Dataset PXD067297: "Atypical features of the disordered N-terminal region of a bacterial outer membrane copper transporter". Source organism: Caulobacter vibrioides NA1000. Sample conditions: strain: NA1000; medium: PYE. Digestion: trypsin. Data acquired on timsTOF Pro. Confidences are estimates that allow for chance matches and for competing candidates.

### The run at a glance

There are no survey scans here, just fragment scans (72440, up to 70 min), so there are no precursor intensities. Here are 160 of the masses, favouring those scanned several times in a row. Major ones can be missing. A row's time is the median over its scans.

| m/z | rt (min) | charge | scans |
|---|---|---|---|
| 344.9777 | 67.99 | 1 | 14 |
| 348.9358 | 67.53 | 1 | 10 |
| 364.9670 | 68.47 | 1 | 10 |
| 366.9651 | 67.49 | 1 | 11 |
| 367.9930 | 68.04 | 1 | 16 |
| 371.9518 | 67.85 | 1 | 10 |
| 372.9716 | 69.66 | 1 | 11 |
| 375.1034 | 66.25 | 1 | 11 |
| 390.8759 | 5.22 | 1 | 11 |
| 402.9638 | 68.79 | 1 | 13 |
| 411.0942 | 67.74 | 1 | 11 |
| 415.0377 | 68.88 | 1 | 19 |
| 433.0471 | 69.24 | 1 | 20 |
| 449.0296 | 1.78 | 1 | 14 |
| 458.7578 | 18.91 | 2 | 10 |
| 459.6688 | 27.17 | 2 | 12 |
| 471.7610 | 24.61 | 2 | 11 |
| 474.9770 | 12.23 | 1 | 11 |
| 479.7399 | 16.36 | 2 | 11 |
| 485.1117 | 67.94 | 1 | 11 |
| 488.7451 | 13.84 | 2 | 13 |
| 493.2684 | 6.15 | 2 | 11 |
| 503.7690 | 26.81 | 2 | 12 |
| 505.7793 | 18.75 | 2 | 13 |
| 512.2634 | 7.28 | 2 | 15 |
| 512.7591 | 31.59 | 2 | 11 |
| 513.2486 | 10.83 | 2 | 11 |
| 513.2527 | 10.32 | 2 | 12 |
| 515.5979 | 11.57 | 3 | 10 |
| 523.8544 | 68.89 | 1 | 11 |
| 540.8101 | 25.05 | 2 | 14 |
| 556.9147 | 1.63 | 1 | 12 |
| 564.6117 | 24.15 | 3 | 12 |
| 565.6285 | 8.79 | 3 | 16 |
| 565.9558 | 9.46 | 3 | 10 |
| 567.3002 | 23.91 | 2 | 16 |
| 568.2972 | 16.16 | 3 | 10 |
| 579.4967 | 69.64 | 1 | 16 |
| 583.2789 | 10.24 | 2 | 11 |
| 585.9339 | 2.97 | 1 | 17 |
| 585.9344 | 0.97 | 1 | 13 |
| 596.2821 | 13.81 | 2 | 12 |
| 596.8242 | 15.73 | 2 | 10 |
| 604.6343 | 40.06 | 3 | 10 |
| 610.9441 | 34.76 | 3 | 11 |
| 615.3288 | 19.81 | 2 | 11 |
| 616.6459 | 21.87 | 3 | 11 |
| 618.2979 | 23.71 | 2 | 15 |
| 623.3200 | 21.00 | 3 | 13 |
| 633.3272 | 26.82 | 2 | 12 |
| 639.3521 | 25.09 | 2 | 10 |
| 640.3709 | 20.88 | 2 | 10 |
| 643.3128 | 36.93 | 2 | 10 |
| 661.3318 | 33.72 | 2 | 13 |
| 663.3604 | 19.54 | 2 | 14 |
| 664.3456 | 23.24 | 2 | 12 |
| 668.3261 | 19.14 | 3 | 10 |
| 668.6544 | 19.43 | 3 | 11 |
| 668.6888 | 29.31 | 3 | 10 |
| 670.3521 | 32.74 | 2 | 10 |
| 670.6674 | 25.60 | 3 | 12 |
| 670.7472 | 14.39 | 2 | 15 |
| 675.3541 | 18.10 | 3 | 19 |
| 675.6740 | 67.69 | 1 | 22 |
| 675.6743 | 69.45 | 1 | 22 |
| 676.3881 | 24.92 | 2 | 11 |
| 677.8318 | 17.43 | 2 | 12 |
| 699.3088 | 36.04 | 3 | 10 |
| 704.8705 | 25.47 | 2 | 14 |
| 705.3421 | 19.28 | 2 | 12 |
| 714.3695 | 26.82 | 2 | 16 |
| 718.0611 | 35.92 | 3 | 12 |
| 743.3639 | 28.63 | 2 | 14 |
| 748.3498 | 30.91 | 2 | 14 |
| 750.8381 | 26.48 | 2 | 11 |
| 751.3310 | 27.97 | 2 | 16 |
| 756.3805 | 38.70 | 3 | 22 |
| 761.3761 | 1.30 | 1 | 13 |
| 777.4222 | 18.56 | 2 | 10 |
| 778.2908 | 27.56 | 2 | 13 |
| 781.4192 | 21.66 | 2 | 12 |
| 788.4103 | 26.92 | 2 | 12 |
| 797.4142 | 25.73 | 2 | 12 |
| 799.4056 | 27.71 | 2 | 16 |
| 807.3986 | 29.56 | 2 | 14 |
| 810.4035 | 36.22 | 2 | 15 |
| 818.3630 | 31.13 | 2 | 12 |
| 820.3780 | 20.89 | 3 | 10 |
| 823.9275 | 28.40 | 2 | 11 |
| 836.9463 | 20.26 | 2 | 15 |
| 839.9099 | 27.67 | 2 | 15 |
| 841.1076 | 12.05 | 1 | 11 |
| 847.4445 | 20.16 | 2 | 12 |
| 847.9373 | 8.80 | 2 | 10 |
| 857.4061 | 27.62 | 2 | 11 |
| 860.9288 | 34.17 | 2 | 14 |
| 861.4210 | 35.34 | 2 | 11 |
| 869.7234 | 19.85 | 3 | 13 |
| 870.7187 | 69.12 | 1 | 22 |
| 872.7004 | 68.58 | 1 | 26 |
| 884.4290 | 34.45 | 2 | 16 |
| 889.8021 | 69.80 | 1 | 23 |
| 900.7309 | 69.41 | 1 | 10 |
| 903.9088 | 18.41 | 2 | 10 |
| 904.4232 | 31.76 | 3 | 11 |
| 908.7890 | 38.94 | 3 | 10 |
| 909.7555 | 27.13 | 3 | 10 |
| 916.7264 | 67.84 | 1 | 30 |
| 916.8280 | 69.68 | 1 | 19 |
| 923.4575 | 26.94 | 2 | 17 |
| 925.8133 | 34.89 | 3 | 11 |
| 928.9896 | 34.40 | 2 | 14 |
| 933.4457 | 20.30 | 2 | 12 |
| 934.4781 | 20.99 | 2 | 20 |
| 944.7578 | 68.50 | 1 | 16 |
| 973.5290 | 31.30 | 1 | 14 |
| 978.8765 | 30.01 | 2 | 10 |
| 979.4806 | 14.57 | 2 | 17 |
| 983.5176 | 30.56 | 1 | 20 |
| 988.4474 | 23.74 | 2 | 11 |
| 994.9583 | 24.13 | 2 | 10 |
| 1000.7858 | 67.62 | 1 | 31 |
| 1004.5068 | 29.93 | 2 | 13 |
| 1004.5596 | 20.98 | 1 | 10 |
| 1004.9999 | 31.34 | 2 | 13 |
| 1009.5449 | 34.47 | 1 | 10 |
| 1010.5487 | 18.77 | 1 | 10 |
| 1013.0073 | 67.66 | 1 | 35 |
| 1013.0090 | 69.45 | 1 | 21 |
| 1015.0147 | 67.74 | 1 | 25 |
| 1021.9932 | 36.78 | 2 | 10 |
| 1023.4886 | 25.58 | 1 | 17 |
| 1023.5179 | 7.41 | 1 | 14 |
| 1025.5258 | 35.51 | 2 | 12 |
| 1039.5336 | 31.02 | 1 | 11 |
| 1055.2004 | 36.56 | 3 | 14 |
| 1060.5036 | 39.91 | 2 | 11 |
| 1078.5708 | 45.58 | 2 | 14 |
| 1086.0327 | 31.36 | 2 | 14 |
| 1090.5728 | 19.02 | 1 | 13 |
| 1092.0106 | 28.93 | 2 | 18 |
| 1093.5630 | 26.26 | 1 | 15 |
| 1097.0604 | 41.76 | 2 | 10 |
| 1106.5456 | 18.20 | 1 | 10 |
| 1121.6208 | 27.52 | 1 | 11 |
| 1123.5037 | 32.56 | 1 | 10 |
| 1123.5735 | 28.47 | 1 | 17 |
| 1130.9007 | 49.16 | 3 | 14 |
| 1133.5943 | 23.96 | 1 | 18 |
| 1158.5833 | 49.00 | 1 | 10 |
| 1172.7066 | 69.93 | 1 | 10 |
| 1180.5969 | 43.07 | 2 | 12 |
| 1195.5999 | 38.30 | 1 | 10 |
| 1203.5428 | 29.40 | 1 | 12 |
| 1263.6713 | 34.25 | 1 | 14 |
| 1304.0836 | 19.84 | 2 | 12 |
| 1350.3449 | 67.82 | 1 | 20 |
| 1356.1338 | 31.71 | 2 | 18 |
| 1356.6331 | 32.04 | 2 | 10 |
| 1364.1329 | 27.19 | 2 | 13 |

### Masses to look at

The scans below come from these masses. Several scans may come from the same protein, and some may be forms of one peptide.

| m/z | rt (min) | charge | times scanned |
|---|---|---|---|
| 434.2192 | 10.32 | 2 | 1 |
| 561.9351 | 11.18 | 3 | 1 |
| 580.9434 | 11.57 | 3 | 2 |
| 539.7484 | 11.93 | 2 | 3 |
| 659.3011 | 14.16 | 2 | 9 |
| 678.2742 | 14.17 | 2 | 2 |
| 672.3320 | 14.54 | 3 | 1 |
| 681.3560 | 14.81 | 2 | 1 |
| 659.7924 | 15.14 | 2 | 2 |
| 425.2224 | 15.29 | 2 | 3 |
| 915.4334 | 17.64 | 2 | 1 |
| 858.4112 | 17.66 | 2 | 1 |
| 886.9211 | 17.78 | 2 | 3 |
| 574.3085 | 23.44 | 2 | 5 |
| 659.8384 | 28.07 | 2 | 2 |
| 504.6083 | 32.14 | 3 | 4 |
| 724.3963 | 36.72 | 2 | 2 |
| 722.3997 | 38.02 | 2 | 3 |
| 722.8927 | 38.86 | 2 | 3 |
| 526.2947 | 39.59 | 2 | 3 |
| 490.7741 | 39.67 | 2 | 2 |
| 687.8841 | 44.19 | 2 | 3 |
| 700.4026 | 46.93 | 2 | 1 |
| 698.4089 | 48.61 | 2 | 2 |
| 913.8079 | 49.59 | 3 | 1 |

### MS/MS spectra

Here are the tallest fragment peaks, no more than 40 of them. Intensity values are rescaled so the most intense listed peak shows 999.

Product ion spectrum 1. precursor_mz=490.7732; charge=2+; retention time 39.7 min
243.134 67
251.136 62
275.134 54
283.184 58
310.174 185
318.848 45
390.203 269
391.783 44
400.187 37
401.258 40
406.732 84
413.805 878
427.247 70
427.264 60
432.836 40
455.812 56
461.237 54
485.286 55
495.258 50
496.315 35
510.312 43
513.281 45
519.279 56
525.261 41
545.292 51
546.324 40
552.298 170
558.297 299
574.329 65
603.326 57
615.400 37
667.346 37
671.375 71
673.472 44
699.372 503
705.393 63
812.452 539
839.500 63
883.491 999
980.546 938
Rank 1: PALFELYK (very strong)
Interpreted peaks:
y7+ 883.491
precursor+ 980.546
y6+ 812.452
y5+ 699.372
b5+ 558.297
int. LFE 390.203
y2+ 310.174
y4+ 552.298
y6++ 406.732
b6+ 671.375
int. EL 243.134
int. ALFE 461.237

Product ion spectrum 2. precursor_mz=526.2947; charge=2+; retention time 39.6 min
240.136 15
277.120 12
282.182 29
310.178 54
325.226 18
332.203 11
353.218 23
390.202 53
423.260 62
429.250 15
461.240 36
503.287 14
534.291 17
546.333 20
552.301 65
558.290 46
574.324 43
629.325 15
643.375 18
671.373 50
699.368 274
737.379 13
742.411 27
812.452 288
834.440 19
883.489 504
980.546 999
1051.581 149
Relative to scan 1, this peptide measures about 71.04 Da heavier. The peaks in common include that scan's y2+, y4+, y5+, y6+ and y7+. Moved by the same mass: that scan's b5+ to 629.325 (b6+ here), b6+ to 742.411 (b7+ here).
Rank 1: APALFELYK (very strong)
Interpreted peaks:
y8+ 980.546
y7+ 883.489
y6+ 812.452
y5+ 699.368
precursor+ 1051.581
y4+ 552.301
y3+ 423.260
y2+ 310.178
int. LFE 390.202
int. PALFEL 671.373
int. PALFE 558.290
int. ALFE 461.240
int. PAL 282.182
b7+ 742.411
b4+ 353.218
y4-H2O+ 534.291
b3+ 240.136
int. PALF 429.250
b6+ 629.325
int. LFEL 503.287

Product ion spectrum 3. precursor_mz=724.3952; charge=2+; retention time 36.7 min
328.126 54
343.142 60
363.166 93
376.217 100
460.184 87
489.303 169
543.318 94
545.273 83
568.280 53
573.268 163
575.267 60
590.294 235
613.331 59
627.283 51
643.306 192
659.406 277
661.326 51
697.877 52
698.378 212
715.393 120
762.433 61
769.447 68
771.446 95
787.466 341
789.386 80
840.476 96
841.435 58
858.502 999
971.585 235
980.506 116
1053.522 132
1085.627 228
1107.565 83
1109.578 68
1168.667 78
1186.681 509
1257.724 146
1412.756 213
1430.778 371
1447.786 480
Rank 1: W[Trp->Kynurenin]ATNLAQGLITQK (strong)
Interpreted peaks:
y8+ 858.502
y11+ 1186.681
precursor+ 1447.786
y7+ 787.466
y6+ 659.406
b5+ 590.294
y9+ 971.585
y10+ 1085.627
y4+ 489.303
b5-NH3+ 573.268
y12+ 1257.724
precursor-H2O++ 715.393
y3+ 376.217
y10++ 543.318
b3+ 363.166
b4-NH3+ 460.184
b7+ 789.386
y11-H2O+ 1168.667
y7-H2O+ 769.447
b6+ 661.326

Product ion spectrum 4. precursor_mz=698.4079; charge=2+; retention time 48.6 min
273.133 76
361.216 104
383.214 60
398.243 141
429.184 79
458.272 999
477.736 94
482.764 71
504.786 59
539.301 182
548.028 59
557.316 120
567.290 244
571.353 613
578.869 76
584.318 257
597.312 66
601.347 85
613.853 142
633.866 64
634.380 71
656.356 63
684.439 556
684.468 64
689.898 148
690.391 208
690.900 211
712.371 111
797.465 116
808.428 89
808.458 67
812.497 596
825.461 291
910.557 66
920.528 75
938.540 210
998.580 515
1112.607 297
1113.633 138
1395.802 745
Rank 1: LGLNWQIIPSVR (weak); alternatively IGLNWQIIPSVR (weak)
Interpreted peaks under the best match:
y4+ 458.272
precursor+ 1395.802
y5+ 571.353
y7+ 812.497
y6+ 684.439
y8+ 998.580
y9+ 1112.607
b7+ 825.461
b5+ 584.318
b5-NH3+ 567.290
b8+ 938.540
precursor-NH3++ 689.898
b4+ 398.243
a7+ 797.465
b6+ 712.371
y3+ 361.216
b7-NH3+ 808.428
int. NWQ 429.184
b8-H2O+ 920.528

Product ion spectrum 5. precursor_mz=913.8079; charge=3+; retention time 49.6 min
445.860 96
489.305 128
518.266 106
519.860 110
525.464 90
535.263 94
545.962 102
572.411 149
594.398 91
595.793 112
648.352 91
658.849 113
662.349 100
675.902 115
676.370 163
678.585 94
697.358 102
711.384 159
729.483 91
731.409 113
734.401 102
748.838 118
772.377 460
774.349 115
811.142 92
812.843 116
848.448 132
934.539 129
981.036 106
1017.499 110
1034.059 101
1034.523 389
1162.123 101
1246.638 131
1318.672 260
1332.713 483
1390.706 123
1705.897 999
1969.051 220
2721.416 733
Rank 1: KDSINDVPGPITLAGNIWNSSAAGITK (strong)
Interpreted peaks:
b17+ 1705.897
b13-H2O+ 1332.713
b7+ 772.377
y10+ 1034.523
y13+ 1318.672
b14++ 711.384
y9+ 848.448
b25++ 1246.638
y5+ 489.305
y10-NH3+ 1017.499
y8+ 734.401
y21++ 1034.059

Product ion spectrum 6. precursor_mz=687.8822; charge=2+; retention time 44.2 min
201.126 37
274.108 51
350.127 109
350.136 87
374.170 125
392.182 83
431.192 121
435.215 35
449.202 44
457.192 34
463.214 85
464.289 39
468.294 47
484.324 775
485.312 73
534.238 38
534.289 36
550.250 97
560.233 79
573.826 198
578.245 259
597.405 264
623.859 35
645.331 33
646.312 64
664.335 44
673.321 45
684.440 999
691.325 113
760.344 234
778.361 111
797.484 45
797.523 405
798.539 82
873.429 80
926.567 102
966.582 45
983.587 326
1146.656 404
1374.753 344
Rank 1: EVYGELSIPVLR (very strong)
Interpreted peaks:
y6+ 684.440
y4+ 484.324
y7+ 797.523
y10+ 1146.656
precursor+ 1374.753
y9+ 983.587
y5+ 597.405
b5+ 578.245
b7-H2O+ 760.344
y10++ 573.826
b3-H2O+ 374.170
b4-H2O+ 431.192
b6+ 691.325
b7+ 778.361
y8+ 926.567
a5+ 550.250
int. YGE 350.136
b3+ 392.182
b8-H2O+ 873.429
b5-H2O+ 560.233
b6-H2O+ 673.321
b4+ 449.202
a2+ 201.126

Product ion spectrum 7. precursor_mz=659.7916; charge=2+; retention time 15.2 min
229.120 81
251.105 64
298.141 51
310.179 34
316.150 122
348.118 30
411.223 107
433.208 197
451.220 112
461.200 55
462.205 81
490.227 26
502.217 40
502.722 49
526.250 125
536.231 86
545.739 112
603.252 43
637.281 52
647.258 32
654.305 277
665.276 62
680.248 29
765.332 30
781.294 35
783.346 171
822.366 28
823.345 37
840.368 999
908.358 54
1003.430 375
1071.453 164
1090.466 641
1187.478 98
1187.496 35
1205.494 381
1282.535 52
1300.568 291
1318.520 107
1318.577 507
Rank 1: IN[Deamidated]SYGEQDTYK (very strong)
Interpreted peaks:
y7+ 840.368
y9+ 1090.466
precursor+ 1318.577
y10+ 1205.494
y8+ 1003.430
y5+ 654.305
y6+ 783.346
y4+ 526.250
b3+ 316.150
y9++ 545.739
y3+ 411.223
y10-H2O+ 1187.478
b5+ 536.231
b2+ 229.120
b6+ 665.276
b4-H2O+ 461.200
b8+ 908.358
y5-NH3+ 637.281
b3-H2O+ 298.141
y8++ M+1 502.722
y10++ 603.252
y8++ 502.217
y7-NH3+ 823.345
y2+ 310.179
b6-H2O+ 647.258
y6-H2O+ 765.332
y7-H2O+ 822.366

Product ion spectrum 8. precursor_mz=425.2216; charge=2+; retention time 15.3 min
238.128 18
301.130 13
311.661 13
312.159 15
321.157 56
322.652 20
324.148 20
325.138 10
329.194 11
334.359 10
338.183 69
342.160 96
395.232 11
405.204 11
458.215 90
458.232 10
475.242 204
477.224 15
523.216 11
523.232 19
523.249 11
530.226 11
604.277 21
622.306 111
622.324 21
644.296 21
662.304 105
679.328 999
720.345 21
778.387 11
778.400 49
Rank 1: AVGFHYR (very strong)
Interpreted peaks:
y5+ 679.328
y3+ 475.242
y4+ 622.306
y5-NH3+ 662.304
y3-NH3+ 458.215
y2+ 338.183
y2-NH3+ 321.157
y6+ 778.400
int. HY 301.130
y4++ 311.661

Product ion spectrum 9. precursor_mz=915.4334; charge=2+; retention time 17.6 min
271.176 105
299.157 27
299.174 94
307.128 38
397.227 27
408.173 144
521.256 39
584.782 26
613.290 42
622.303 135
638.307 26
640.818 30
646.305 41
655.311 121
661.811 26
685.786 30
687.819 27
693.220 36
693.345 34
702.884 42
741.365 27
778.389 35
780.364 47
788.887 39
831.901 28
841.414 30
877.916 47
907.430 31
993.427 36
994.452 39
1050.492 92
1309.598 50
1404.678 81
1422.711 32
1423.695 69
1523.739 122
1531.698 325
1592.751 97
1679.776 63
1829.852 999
Rank 1: AAGVPGTHSGSGASATITSSGG (strong)
Interpreted peaks:
precursor+ 1829.852
y18+ 1531.698
y5+ 408.173
y7+ 622.303
b18+ 1523.739
b16++ 655.311
a4+ 271.176
b19-H2O+ 1592.751
b4+ 299.174
b13+ 1050.492
b17-H2O+ 1404.678
b20-H2O+ 1679.776
b16+ 1309.598
b21++ 877.916
y9+ 780.364
b16-H2O++ 646.305
y6+ 521.256
y4+ 307.128
b9+ 778.389
y8+ 693.345
b17+ 1422.711

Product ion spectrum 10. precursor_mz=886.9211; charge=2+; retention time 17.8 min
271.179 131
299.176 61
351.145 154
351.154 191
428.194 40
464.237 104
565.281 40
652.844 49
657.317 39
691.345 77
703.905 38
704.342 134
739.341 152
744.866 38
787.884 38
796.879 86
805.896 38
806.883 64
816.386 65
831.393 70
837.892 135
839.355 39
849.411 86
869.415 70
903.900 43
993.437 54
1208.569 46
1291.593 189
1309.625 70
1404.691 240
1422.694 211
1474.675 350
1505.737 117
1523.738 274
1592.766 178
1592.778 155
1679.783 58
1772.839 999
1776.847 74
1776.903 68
Compared with scan 9, this peptide measures about 57.02 Da lighter. Shared peaks include scan 9's b4+, b16+, b17+ and b18+. Shifted by that mass, divided by the ion's charge: that scan's b21++ to 849.411 (b20++ here), y5+ to 351.154 (y4+ here), y6+ to 464.237 (y5+ here), y7+ to 565.281 (y6+ here), y18+ to 1474.675 (y17+ here).
Rank 1: AAGVPGTHSGSGASATITSSG (strong)
Interpreted peaks:
precursor+ 1772.839
y17+ 1474.675
b18+ 1523.738
b17-H2O+ 1404.691
b17+ 1422.694
y4+ 351.154
b16-H2O+ 1291.593
b19-H2O+ 1592.766
a4+ 271.179
b18-H2O+ 1505.737
y5+ 464.237
b20++ 849.411
b19-H2O++ 796.879
b8+ 691.345
b16+ 1309.625
y19-H2O++ 806.883
b4+ 299.176
b20-H2O+ 1679.783
b15+ 1208.569
y6+ 565.281
b19++ 805.896

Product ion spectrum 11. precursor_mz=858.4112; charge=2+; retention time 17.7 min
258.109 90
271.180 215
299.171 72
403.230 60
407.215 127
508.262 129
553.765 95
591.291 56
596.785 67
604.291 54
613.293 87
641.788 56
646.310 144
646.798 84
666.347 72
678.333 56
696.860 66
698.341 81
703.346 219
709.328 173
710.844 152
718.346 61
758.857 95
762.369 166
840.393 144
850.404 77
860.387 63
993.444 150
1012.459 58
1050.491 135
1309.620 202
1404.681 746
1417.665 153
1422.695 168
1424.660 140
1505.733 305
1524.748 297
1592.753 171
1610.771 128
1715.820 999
Compared with scan 10, the neutral mass is about 57.02 Da lighter. Recurring here: that scan's b4+, b16+ and b17+. Moved by the same mass: scan 10's y5+ to 407.215 (y4+ here), y6+ to 508.262 (y5+ here), y17+ to 1417.665 (y16+ here).
Rank 1: AAGVPGTHSGSGASATITSS (strong)
Interpreted peaks:
precursor+ 1715.820
b17-H2O+ 1404.681
b18-H2O+ 1505.733
b16+ 1309.620
y16++ 709.328
b19-H2O+ 1592.753
b17+ 1422.695
b18++ 762.369
y16+ 1417.665
b16-H2O++ 646.310
b13+ 1050.491
y5+ 508.262
b19+ 1610.771
y4+ 407.215
y17++ 758.857
b4+ 299.171

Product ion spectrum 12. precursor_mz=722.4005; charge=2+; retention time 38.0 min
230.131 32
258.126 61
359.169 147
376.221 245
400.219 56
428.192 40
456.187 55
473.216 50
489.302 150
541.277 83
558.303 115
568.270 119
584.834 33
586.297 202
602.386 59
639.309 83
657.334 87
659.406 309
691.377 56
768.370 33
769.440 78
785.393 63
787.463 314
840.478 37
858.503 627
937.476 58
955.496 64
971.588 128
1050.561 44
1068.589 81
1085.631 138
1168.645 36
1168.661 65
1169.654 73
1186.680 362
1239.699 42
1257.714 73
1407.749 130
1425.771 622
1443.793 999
Compared with scan 3, the neutral mass is about 3.99 Da lighter. The peaks in common include that scan's y4+, y6+, y7+, y8+, y9+, y10+, y11+ and y12+. Shifted by that mass: scan 3's b3+ to 359.169, b5+ to 586.297, b6+ to 657.334, b7+ to 785.393.
Rank 1: WATNLAQGLITQK (very strong)
Interpreted peaks:
precursor+ 1443.793
y8+ 858.503
y11+ 1186.680
y7+ 787.463
y6+ 659.406
y3+ 376.221
b5+ 586.297
y4+ 489.302
b3+ 359.169
y10+ 1085.631
y9+ 971.588
a5+ 558.303
b6+ 657.334
b10+ 1068.589
y12+ 1257.714
y11-H2O+ 1168.661
b9+ 955.496
b7+ 785.393
b2+ 258.126
y5+ 602.386
int. ATNL 400.219
b4-NH3+ 456.187
b4+ 473.216
b10-H2O+ 1050.561
y12-H2O+ 1239.699
b7-NH3+ 768.370
y11-H2O++ 584.834
a2+ 230.131

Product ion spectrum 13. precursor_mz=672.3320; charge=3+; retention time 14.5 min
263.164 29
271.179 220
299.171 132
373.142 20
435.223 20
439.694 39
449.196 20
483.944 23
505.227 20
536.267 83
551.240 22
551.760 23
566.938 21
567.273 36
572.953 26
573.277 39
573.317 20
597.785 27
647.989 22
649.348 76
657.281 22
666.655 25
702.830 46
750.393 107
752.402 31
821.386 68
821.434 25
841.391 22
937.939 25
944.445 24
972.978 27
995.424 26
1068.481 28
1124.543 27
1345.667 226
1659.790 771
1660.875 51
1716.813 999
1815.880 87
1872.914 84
Rank 1: none found

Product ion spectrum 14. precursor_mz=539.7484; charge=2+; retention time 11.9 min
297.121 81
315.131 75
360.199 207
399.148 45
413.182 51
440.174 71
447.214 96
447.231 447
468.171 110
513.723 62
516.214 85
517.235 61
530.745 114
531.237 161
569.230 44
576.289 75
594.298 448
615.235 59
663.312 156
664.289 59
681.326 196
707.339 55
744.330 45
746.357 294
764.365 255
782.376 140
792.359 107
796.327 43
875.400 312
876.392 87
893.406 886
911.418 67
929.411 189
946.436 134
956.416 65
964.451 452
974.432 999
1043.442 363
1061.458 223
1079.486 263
Rank 1: NAET[Dehydrated]SFSGQR (weak); alternatively NAETS[Dehydrated]FSGQR (very weak)
Interpreted peaks under the best match:
y8+ 893.406
y9+ 964.451
y5+ 594.298
y4+ 447.231
y8-H2O+ 875.400
y7-H2O+ 746.357
y7+ 764.365
y3+ 360.199
y6+ 681.326
precursor-NH3++ 531.237
y6-H2O+ 663.312
y9-H2O+ 946.436
precursor-H2O++ 530.745
b5-NH3+ 468.171
y8++ 447.214
y8-NH3+ 876.392
b3-H2O+ 297.121
b3+ 315.131
y5-H2O+ 576.289
b6-NH3+ 615.235

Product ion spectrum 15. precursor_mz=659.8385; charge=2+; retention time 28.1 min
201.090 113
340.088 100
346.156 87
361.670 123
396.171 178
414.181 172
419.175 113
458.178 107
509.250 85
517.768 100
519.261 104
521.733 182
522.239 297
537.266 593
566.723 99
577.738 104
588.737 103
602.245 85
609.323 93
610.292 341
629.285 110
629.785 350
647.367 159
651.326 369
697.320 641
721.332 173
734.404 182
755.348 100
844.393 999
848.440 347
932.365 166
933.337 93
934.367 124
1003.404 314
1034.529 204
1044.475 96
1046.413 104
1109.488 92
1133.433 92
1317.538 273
Against scan 5, this peptide measures about 1420.74 Da lighter. Recurring here: scan 5's y8+, y9+ and y10+.
Rank 1: GNIWNSSAAGITK (strong)
Interpreted peaks:
precursor-NH3++ 651.326
y9+ 848.440
y10+ 1034.529
y8+ 734.404
y7+ 647.367
y10++ 517.768
y10-NH3++ 509.250

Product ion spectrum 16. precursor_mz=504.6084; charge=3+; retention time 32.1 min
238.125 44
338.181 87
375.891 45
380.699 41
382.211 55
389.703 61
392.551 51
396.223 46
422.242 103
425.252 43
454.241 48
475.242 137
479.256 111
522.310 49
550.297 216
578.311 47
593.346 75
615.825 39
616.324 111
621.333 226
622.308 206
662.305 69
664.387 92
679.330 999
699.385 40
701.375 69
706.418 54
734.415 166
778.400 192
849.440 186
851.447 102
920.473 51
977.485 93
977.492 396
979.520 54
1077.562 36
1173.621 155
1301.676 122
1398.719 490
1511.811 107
Compared with scan 8, this peptide measures about 662.37 Da heavier. The peaks in common include that scan's y2+, y3+, y4+, y5+ and y6+.
Rank 1: LPAGPVGAAVGFHYR (very strong)
Interpreted peaks:
y5+ 679.330
y14+ 1398.719
y9+ 977.492
y4+ 622.308
y6+ 778.400
y7+ 849.440
b9+ 734.415
y11+ 1173.621
y3+ 475.242
y13+ 1301.676
precursor+ 1511.811
int. PAGPV 422.242
y2+ 338.181
y5-NH3+ 662.305
y6++ 389.703
y8+ 920.473
int. PVGAA 396.223
y3++ 238.125
y12++ 615.825

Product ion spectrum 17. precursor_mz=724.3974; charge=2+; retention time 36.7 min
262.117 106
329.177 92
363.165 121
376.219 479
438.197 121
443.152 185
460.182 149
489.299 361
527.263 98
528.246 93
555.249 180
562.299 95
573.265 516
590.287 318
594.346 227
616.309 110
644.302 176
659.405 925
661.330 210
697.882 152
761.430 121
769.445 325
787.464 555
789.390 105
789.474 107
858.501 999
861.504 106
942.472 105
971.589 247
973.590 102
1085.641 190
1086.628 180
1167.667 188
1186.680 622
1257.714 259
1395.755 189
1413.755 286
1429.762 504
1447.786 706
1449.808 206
The same precursor as scan 3 and at about the same time. Shared peaks include that scan's y4+, y6+, y7+, y8+, y9+, y10+, y11+ and y12+.
Rank 1: W[Trp->Kynurenin]ATNLAQGLITQK (strong)
Interpreted peaks:
y8+ 858.501
y6+ 659.405
precursor+ 1447.786
y11+ 1186.680
y7+ 787.464
b5-NH3+ 573.265
y3+ 376.219
y4+ 489.299
y7-H2O+ 769.445
b5+ 590.287
y12+ 1257.714
y9+ 971.589
b6+ 661.330
y10+ 1085.641
b6-NH3+ 644.302
b4-NH3+ 460.182
b3+ 363.165
b2+ 262.117
b7+ 789.390
b9-NH3+ 942.472
a5+ 562.299

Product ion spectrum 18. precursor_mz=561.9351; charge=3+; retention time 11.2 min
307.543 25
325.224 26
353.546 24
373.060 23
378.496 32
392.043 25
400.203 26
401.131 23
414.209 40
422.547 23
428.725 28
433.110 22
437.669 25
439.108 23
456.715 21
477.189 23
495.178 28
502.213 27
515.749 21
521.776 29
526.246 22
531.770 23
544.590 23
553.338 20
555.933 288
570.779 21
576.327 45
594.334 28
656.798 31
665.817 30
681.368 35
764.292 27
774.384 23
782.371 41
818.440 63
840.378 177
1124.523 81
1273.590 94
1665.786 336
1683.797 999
Compared with scan 7, the neutral mass is about 365.21 Da heavier. Shared peaks include scan 7's y4+, y7+ and y8++. Moved by the same mass: scan 7's b2+ to 594.334 (b5+ here), b3+ to 681.368 (b6+ here), b8+ to 1273.590 (b11+ here).
Rank 1: HTKINSYGEQDTYK (strong)
Interpreted peaks:
precursor+ 1683.797
precursor-H2O+++ 555.933
y7+ 840.378
b11+ 1273.590
b5-H2O+ 576.327
b7-NH3++ 414.209
b6+ 681.368
b5+ 594.334
y8++ 502.213
y4+ 526.246
b10-H2O++ 570.779
b9++ 515.749

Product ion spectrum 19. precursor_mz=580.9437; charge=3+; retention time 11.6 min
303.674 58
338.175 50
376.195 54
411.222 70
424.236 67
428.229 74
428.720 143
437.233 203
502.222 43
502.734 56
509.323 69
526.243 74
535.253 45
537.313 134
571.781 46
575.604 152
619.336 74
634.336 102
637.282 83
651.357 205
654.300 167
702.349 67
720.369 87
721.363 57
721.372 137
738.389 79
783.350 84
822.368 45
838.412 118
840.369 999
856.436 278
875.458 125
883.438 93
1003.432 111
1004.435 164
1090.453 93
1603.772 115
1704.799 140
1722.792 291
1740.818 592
Relative to scan 18, this peptide measures about 57.03 Da heavier. Recurring here: scan 18's y4+, y7+ and y8++. Shifted by that mass: scan 18's b5+ to 651.357, b6+ to 738.389.
Rank 1: HTK[Carbamidomethyl]INSYGEQDTYK (weak); alternatively H[Carbamidomethyl]TKINSYGEQDTYK (very weak)
Interpreted peaks under the best match:
y7+ 840.369
precursor+ 1740.818
b5+ 651.357
y5+ 654.300
b4+ 537.313
y13+ 1603.772
y8+ 1003.432
b5-NH3+ 634.336
y9+ 1090.453
b7-H2O+ 883.438
b6-H2O+ 720.369
y6+ 783.350
y5-NH3+ 637.282
b6+ 738.389
y4+ 526.243
y3+ 411.222
b3+ 424.236
b6-NH3+ 721.363
b9-H2O++ 535.253
y7-H2O+ 822.368
y8++ 502.222

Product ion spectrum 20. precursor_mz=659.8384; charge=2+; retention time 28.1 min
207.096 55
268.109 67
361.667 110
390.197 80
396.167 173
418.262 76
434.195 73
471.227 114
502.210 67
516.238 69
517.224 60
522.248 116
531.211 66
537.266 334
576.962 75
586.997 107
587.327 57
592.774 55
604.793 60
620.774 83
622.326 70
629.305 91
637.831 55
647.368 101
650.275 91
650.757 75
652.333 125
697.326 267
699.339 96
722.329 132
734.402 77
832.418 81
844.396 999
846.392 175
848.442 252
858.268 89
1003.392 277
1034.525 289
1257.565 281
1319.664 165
The same precursor as scan 15 and at about the same time. Recurring here: scan 15's y7+, y8+, y9+ and y10+.
Rank 1: GNIWNSSAAGITK (strong)
Interpreted peaks:
y10+ 1034.525
y9+ 848.442
b4+ 471.227
y7+ 647.368
y8+ 734.402
y4+ 418.262
y12-H2O++ 622.326

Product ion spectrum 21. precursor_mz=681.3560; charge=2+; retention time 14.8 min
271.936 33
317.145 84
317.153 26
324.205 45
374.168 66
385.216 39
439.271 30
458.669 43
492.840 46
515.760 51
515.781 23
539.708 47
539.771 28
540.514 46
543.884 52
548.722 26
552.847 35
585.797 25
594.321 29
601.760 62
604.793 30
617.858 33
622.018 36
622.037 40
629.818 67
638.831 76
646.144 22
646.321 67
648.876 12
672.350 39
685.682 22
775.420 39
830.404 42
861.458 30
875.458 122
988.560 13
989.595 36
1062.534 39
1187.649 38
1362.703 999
Rank 1: SSAAGITKGDDLAR (moderate)
Interpreted peaks:
y8+ 875.458
b4+ 317.145
y6+ 646.321
b5+ 374.168
precursor-H2O++ 672.350
y12+ 1187.649
y12++ 594.321
b13-NH3++ 585.797
y9+ 988.560

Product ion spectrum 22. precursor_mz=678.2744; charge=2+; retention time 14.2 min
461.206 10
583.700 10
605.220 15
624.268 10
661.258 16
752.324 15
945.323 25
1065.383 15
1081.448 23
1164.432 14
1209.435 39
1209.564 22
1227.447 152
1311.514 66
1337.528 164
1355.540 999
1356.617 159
Rank 1: INSYGEQDTYK + a calcium ion in place of two protons (+37.947 Da) (site open) (weak)
Interpreted peaks:
precursor+ 1355.540
b10+ 1209.435
b8+ 945.323
b4-NH3+ 461.206

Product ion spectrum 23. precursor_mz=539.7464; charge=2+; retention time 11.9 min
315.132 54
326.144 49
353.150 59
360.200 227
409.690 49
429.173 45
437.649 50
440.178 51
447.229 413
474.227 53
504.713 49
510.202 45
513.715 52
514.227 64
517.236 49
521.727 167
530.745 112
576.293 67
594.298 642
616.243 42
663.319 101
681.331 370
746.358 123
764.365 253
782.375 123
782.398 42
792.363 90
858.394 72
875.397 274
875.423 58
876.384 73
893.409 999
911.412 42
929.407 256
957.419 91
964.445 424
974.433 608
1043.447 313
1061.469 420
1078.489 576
Rank 1: NAET[Dehydrated]SFSGQR (moderate); alternatively NAE[Dehydrated]TSFSGQR (very weak)
Interpreted peaks under the best match:
y8+ 893.409
y5+ 594.298
precursor+ 1078.489
y9+ 964.445
y4+ 447.229
y6+ 681.331
y8-H2O+ 875.397
y7+ 764.365
y3+ 360.200
y7-H2O+ 746.358
precursor-H2O++ 530.745
y6-H2O+ 663.319
y8-NH3+ 876.384
y5-H2O+ 576.293
b3+ 315.132

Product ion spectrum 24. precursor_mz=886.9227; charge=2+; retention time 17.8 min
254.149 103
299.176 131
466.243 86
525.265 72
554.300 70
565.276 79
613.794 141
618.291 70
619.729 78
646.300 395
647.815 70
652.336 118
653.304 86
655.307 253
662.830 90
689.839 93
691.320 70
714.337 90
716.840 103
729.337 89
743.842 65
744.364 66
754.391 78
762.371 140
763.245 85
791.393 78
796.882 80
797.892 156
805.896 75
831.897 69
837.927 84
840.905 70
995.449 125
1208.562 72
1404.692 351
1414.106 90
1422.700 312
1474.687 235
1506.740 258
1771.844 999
Same precursor as scan 10 and at about the same time. Shared peaks include scan 10's b4+, b15+, b17+, b19++, y6+ and y17+.
Rank 1: AAGVPGTHSGSGASATITSSG (strong)
Interpreted peaks:
b16-H2O++ 646.300
b17-H2O+ 1404.692
b17+ 1422.700
b16++ 655.307
y17+ 1474.687
b18++ 762.371
b4+ 299.176
y12+ 995.449
int. GVP 254.149
b19-H2O++ 796.882
y6+ 565.276
b19++ 805.896
b15+ 1208.562
b7+ 554.300

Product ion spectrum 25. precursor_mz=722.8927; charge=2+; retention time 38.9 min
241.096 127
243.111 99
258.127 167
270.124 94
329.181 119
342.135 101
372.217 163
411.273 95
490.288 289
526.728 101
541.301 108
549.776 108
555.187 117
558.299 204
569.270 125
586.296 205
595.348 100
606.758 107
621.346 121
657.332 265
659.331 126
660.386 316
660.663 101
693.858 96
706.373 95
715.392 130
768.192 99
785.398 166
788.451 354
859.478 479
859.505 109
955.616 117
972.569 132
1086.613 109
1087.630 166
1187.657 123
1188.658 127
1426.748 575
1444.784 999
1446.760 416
Relative to scan 12, this peptide measures about 0.98 Da heavier. Shared peaks include that scan's b2+, b5+, b6+ and b7+. Shifted by that mass: that scan's y4+ to 490.288, y6+ to 660.386, y7+ to 788.451, y8+ to 859.478, y9+ to 972.569.
Rank 1: WATNLAQGLITQ[Deamidated]K (strong)
Interpreted peaks:
precursor+ 1444.784
y8+ 859.478
y7+ 788.451
y6+ 660.386
y4+ 490.288
b6+ 657.332
b5+ 586.296
a5+ 558.299
b2+ 258.127
b7+ 785.398
y9+ 972.569
y11+ M+1 1188.658
b5-NH3+ 569.270
y11+ 1187.657
y12-NH3++ 621.346
int. TNL 329.181
y10+ 1086.613

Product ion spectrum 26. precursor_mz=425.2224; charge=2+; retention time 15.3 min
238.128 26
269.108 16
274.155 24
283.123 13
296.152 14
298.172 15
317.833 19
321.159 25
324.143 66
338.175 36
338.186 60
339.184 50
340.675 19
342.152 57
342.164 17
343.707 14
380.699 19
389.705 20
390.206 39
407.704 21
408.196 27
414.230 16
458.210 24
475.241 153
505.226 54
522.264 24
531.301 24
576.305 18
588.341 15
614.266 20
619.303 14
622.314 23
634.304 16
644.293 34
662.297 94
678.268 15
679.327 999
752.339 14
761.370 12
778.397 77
The same precursor as scan 8 and at about the same time. The peaks in common include that scan's y2+, y3+, y4+, y5+ and y6+.
Rank 1: AVGFHYR (very strong)
Interpreted peaks:
y5+ 679.327
y3+ 475.241
y5-NH3+ 662.297
y6+ 778.397
y2+ 338.186
y2-NH3+ 321.159
y3-NH3+ 458.210
y4+ 622.314
y6++ 389.705
y6-NH3+ 761.370

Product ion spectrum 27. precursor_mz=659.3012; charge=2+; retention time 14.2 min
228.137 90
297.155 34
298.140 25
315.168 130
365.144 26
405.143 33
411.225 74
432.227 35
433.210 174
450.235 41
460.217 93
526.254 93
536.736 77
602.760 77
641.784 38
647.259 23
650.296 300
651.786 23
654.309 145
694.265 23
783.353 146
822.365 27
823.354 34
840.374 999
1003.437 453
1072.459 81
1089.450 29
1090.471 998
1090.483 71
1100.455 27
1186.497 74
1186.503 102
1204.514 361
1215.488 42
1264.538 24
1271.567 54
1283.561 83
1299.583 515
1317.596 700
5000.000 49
Against scan 7, this peptide measures about 0.98 Da lighter. Recurring here: that scan's y3+, y4+, y5+, y6+, y7+, y8+ and y9+. Moved by the same mass, divided by the ion's charge: scan 7's b2+ to 228.137, b3+ to 315.168, y10+ to 1204.514, y10++ to 602.760.
Rank 1: INSYGEQDTYK (very strong)
Interpreted peaks:
y7+ 840.374
y9+ 1090.471
precursor+ 1317.596
y8+ 1003.437
y10+ 1204.514
precursor-H2O++ 650.296
y6+ 783.353
y5+ 654.309
b3+ 315.168
y10-H2O+ 1186.503
b4-H2O+ 460.217
y4+ 526.254
b2+ 228.137
y9-H2O+ 1072.459
y10++ 602.760
y9-H2O++ 536.736
y3+ 411.225
b3-H2O+ 297.155
y7-NH3+ 823.354
y7-H2O+ 822.365
int. NSY 365.144
b3-NH3+ 298.140

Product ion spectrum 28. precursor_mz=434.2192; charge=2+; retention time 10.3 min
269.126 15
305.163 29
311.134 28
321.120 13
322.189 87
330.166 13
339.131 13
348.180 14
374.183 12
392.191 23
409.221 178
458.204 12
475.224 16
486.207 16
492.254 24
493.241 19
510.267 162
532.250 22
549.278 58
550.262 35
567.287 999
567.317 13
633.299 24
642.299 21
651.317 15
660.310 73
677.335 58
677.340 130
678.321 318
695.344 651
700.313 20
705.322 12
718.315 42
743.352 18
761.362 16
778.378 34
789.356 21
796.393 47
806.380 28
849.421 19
Rank 1: ATQGTSFR (very strong)
Interpreted peaks:
y5+ 567.287
y6+ 695.344
y6-NH3+ 678.321
y3+ 409.221
y4+ 510.267
y2+ 322.189
y6-H2O+ 677.335
y5-H2O+ 549.278
y7+ 796.393
y5-NH3+ 550.262
y7-H2O+ 778.378
y2-NH3+ 305.163
y4-H2O+ 492.254
y3-NH3+ 392.191
y4-NH3+ 493.241
y6++ 348.180

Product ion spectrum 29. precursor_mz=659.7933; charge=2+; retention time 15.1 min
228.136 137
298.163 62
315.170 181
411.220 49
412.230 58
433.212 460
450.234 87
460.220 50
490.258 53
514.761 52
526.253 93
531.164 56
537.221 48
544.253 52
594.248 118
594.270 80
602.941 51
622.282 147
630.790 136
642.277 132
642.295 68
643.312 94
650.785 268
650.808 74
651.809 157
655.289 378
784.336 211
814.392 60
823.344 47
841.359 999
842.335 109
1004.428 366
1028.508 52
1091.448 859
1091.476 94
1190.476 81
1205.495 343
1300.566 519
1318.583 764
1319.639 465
The same precursor as scan 7 and at about the same time. A modification may sit on another residue here, which would move the fragments between the two sites. Recurring here: scan 7's y3+, y4+ and y10+.
Rank 1: INSYGEQ[Deamidated]DTYK (very strong)
Interpreted peaks:
y7+ 841.359
y9+ 1091.448
precursor+ 1318.583
y5+ 655.289
y8+ 1004.428
y10+ 1205.495
precursor-H2O++ 650.785
y6+ 784.336
b3+ 315.170
b2+ 228.136
y10-H2O++ 594.248
y4+ 526.253
b4-H2O+ 460.220
y3+ 411.220
y9-H2O++ 537.221
y7-H2O+ 823.344

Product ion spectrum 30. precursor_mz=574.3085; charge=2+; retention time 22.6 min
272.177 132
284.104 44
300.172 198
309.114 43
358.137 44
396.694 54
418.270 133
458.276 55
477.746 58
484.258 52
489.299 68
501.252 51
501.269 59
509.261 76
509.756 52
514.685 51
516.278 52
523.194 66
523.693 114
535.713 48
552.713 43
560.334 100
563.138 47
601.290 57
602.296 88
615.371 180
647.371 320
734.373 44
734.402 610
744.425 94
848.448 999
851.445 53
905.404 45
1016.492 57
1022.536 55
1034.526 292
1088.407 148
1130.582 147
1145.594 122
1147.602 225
Relative to scan 20, the neutral mass is about 171.06 Da lighter. Recurring here: scan 20's y4+, y7+, y8+, y9+ and y10+. Moved by the same mass: scan 20's b4+ to 300.172 (b2+ here).
Rank 1: IWNSSAAGITK (very strong)
Interpreted peaks:
y9+ 848.448
y8+ 734.402
y7+ 647.371
y10+ 1034.526
precursor+ 1147.602
b2+ 300.172
y4+ 418.270
a2+ 272.177
y6+ 560.334
y10-NH3++ 509.261
y5+ 489.299
b4+ 501.252

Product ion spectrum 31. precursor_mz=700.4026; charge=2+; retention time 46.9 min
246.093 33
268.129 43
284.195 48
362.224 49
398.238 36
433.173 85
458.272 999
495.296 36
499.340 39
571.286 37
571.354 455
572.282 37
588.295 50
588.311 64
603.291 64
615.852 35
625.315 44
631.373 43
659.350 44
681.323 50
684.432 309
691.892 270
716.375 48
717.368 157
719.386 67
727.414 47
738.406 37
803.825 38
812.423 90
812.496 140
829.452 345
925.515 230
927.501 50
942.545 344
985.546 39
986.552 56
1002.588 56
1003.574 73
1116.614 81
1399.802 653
Rank 1: LGLNW[Trp->Kynurenin]QIIPSVR (weak); alternatively IGLNW[Trp->Kynurenin]QIIPSVR (weak)
Interpreted peaks under the best match:
y4+ 458.272
precursor+ 1399.802
y5+ 571.354
b7+ 829.452
b8+ 942.545
y6+ 684.432
precursor-NH3++ 691.892
b8-NH3+ 925.515
y7+ 812.496
b7-NH3+ 812.423
y9+ 1116.614
b5+ 588.311
b3+ 284.195
b6+ 716.375
y8-NH3+ 985.546
b5-NH3+ 571.286
b4+ 398.238

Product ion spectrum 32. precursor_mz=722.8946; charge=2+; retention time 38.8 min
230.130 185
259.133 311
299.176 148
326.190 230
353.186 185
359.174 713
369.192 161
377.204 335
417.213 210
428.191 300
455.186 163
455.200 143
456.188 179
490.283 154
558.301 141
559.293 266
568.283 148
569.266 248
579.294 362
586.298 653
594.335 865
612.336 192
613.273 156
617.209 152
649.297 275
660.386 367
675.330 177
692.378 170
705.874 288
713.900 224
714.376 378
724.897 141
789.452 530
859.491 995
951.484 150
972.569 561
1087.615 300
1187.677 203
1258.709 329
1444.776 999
The same precursor as scan 25 and at about the same time. The peaks in common include scan 25's b5+, y4+, y6+, y8+, y9+ and y11+.
Rank 1: WATNLAQGLITQ[Deamidated]K (very strong)
Interpreted peaks:
precursor+ 1444.776
y8+ 859.491
y11++ 594.335
b3+ 359.174
b5+ 586.298
y9+ 972.569
precursor-NH3++ 714.376
y6+ 660.386
y3+ 377.204
y12+ 1258.709
y2-NH3+ 259.133
b5-NH3+ 569.266
precursor-H2O++ 713.900
y11+ 1187.677
a2+ 230.130
b4-NH3+ 456.188
y4+ 490.283
b5-H2O+ 568.283
b4-H2O+ 455.200
a5+ 558.301

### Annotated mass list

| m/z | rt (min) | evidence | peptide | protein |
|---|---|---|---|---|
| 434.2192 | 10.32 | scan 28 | ATQGTSFR | TonB-dependent outer membrane receptor (A0A0H3C8S1) |
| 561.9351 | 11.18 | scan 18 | HTKINSYGEQDTYK | TonB-dependent outer membrane receptor (A0A0H3C8S1) |
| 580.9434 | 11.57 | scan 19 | HTK[Carbamidomethyl]INSYGEQDTYK (uncertain) | TonB-dependent outer membrane receptor (A0A0H3C8S1), if the peptide is right |
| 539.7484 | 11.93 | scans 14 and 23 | NAET[Dehydrated]SFSGQR (site uncertain) | TonB-dependent outer membrane receptor (A0A0H3C8S1) |
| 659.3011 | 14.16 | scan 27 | INSYGEQDTYK | TonB-dependent outer membrane receptor (A0A0H3C8S1) |
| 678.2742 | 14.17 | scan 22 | INSYGEQDTYK plus a calcium ion in place of two protons (+37.947 Da), site not determined (only a guess) | TonB-dependent outer membrane receptor (A0A0H3C8S1), if the peptide is right |
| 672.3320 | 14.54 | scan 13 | unassigned | - |
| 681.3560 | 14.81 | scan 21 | SSAAGITKGDDLAR (uncertain) | TonB-dependent outer membrane receptor (A0A0H3C8S1), if the peptide is right |
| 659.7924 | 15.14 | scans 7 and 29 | IN[Deamidated]SYGEQDTYK | TonB-dependent outer membrane receptor (A0A0H3C8S1) |
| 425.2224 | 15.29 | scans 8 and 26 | AVGFHYR | TonB-dependent outer membrane receptor (A0A0H3C8S1) |
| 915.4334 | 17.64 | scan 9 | AAGVPGTHSGSGASATITSSGG | TonB-dependent outer membrane receptor (A0A0H3C8S1) |
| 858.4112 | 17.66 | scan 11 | AAGVPGTHSGSGASATITSS | TonB-dependent outer membrane receptor (A0A0H3C8S1) |
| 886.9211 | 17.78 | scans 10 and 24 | AAGVPGTHSGSGASATITSSG | TonB-dependent outer membrane receptor (A0A0H3C8S1) |
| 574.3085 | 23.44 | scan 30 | IWNSSAAGITK | TonB-dependent outer membrane receptor (A0A0H3C8S1) |
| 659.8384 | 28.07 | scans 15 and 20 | GNIWNSSAAGITK | TonB-dependent outer membrane receptor (A0A0H3C8S1) |
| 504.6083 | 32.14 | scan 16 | LPAGPVGAAVGFHYR | TonB-dependent outer membrane receptor (A0A0H3C8S1) |
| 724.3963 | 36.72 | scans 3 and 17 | W[Trp->Kynurenin]ATNLAQGLITQK | TonB-dependent outer membrane receptor (A0A0H3C8S1) |
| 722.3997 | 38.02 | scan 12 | WATNLAQGLITQK | TonB-dependent outer membrane receptor (A0A0H3C8S1) |
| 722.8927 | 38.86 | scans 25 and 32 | WATNLAQGLITQ[Deamidated]K | TonB-dependent outer membrane receptor (A0A0H3C8S1) |
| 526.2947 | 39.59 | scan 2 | APALFELYK | TonB-dependent outer membrane receptor (A0A0H3C8S1) |
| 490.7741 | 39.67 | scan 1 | PALFELYK | TonB-dependent outer membrane receptor (A0A0H3C8S1) |
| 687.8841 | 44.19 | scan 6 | EVYGELSIPVLR | TonB-dependent outer membrane receptor (A0A0H3C8S1) |
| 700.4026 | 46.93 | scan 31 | LGLNW[Trp->Kynurenin]QIIPSVR (I or L uncertain) | TonB-dependent outer membrane receptor (A0A0H3C8S1) |
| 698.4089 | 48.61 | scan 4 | LGLNWQIIPSVR (I or L uncertain) | TonB-dependent outer membrane receptor (A0A0H3C8S1) |
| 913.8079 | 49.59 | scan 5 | KDSINDVPGPITLAGNIWNSSAAGITK | TonB-dependent outer membrane receptor (A0A0H3C8S1) |

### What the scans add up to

- Scans 1, 2, 3, 4, 5, 6, 7, 8, 9, 10, 11, 12, 14, 15, 16, 17, 18, 20, 23, 24, 25, 26, 27, 28, 29, 30, 31 and 32: 17 peptides of TonB-dependent outer membrane receptor (CCNA_01155, A0A0H3C8S1). These scans cover residues 544-585, 592-603, 619-644, 647-673, 681-693 and 700-721 of its 977 residues. Scans 19, 21 and 22 may belong here too.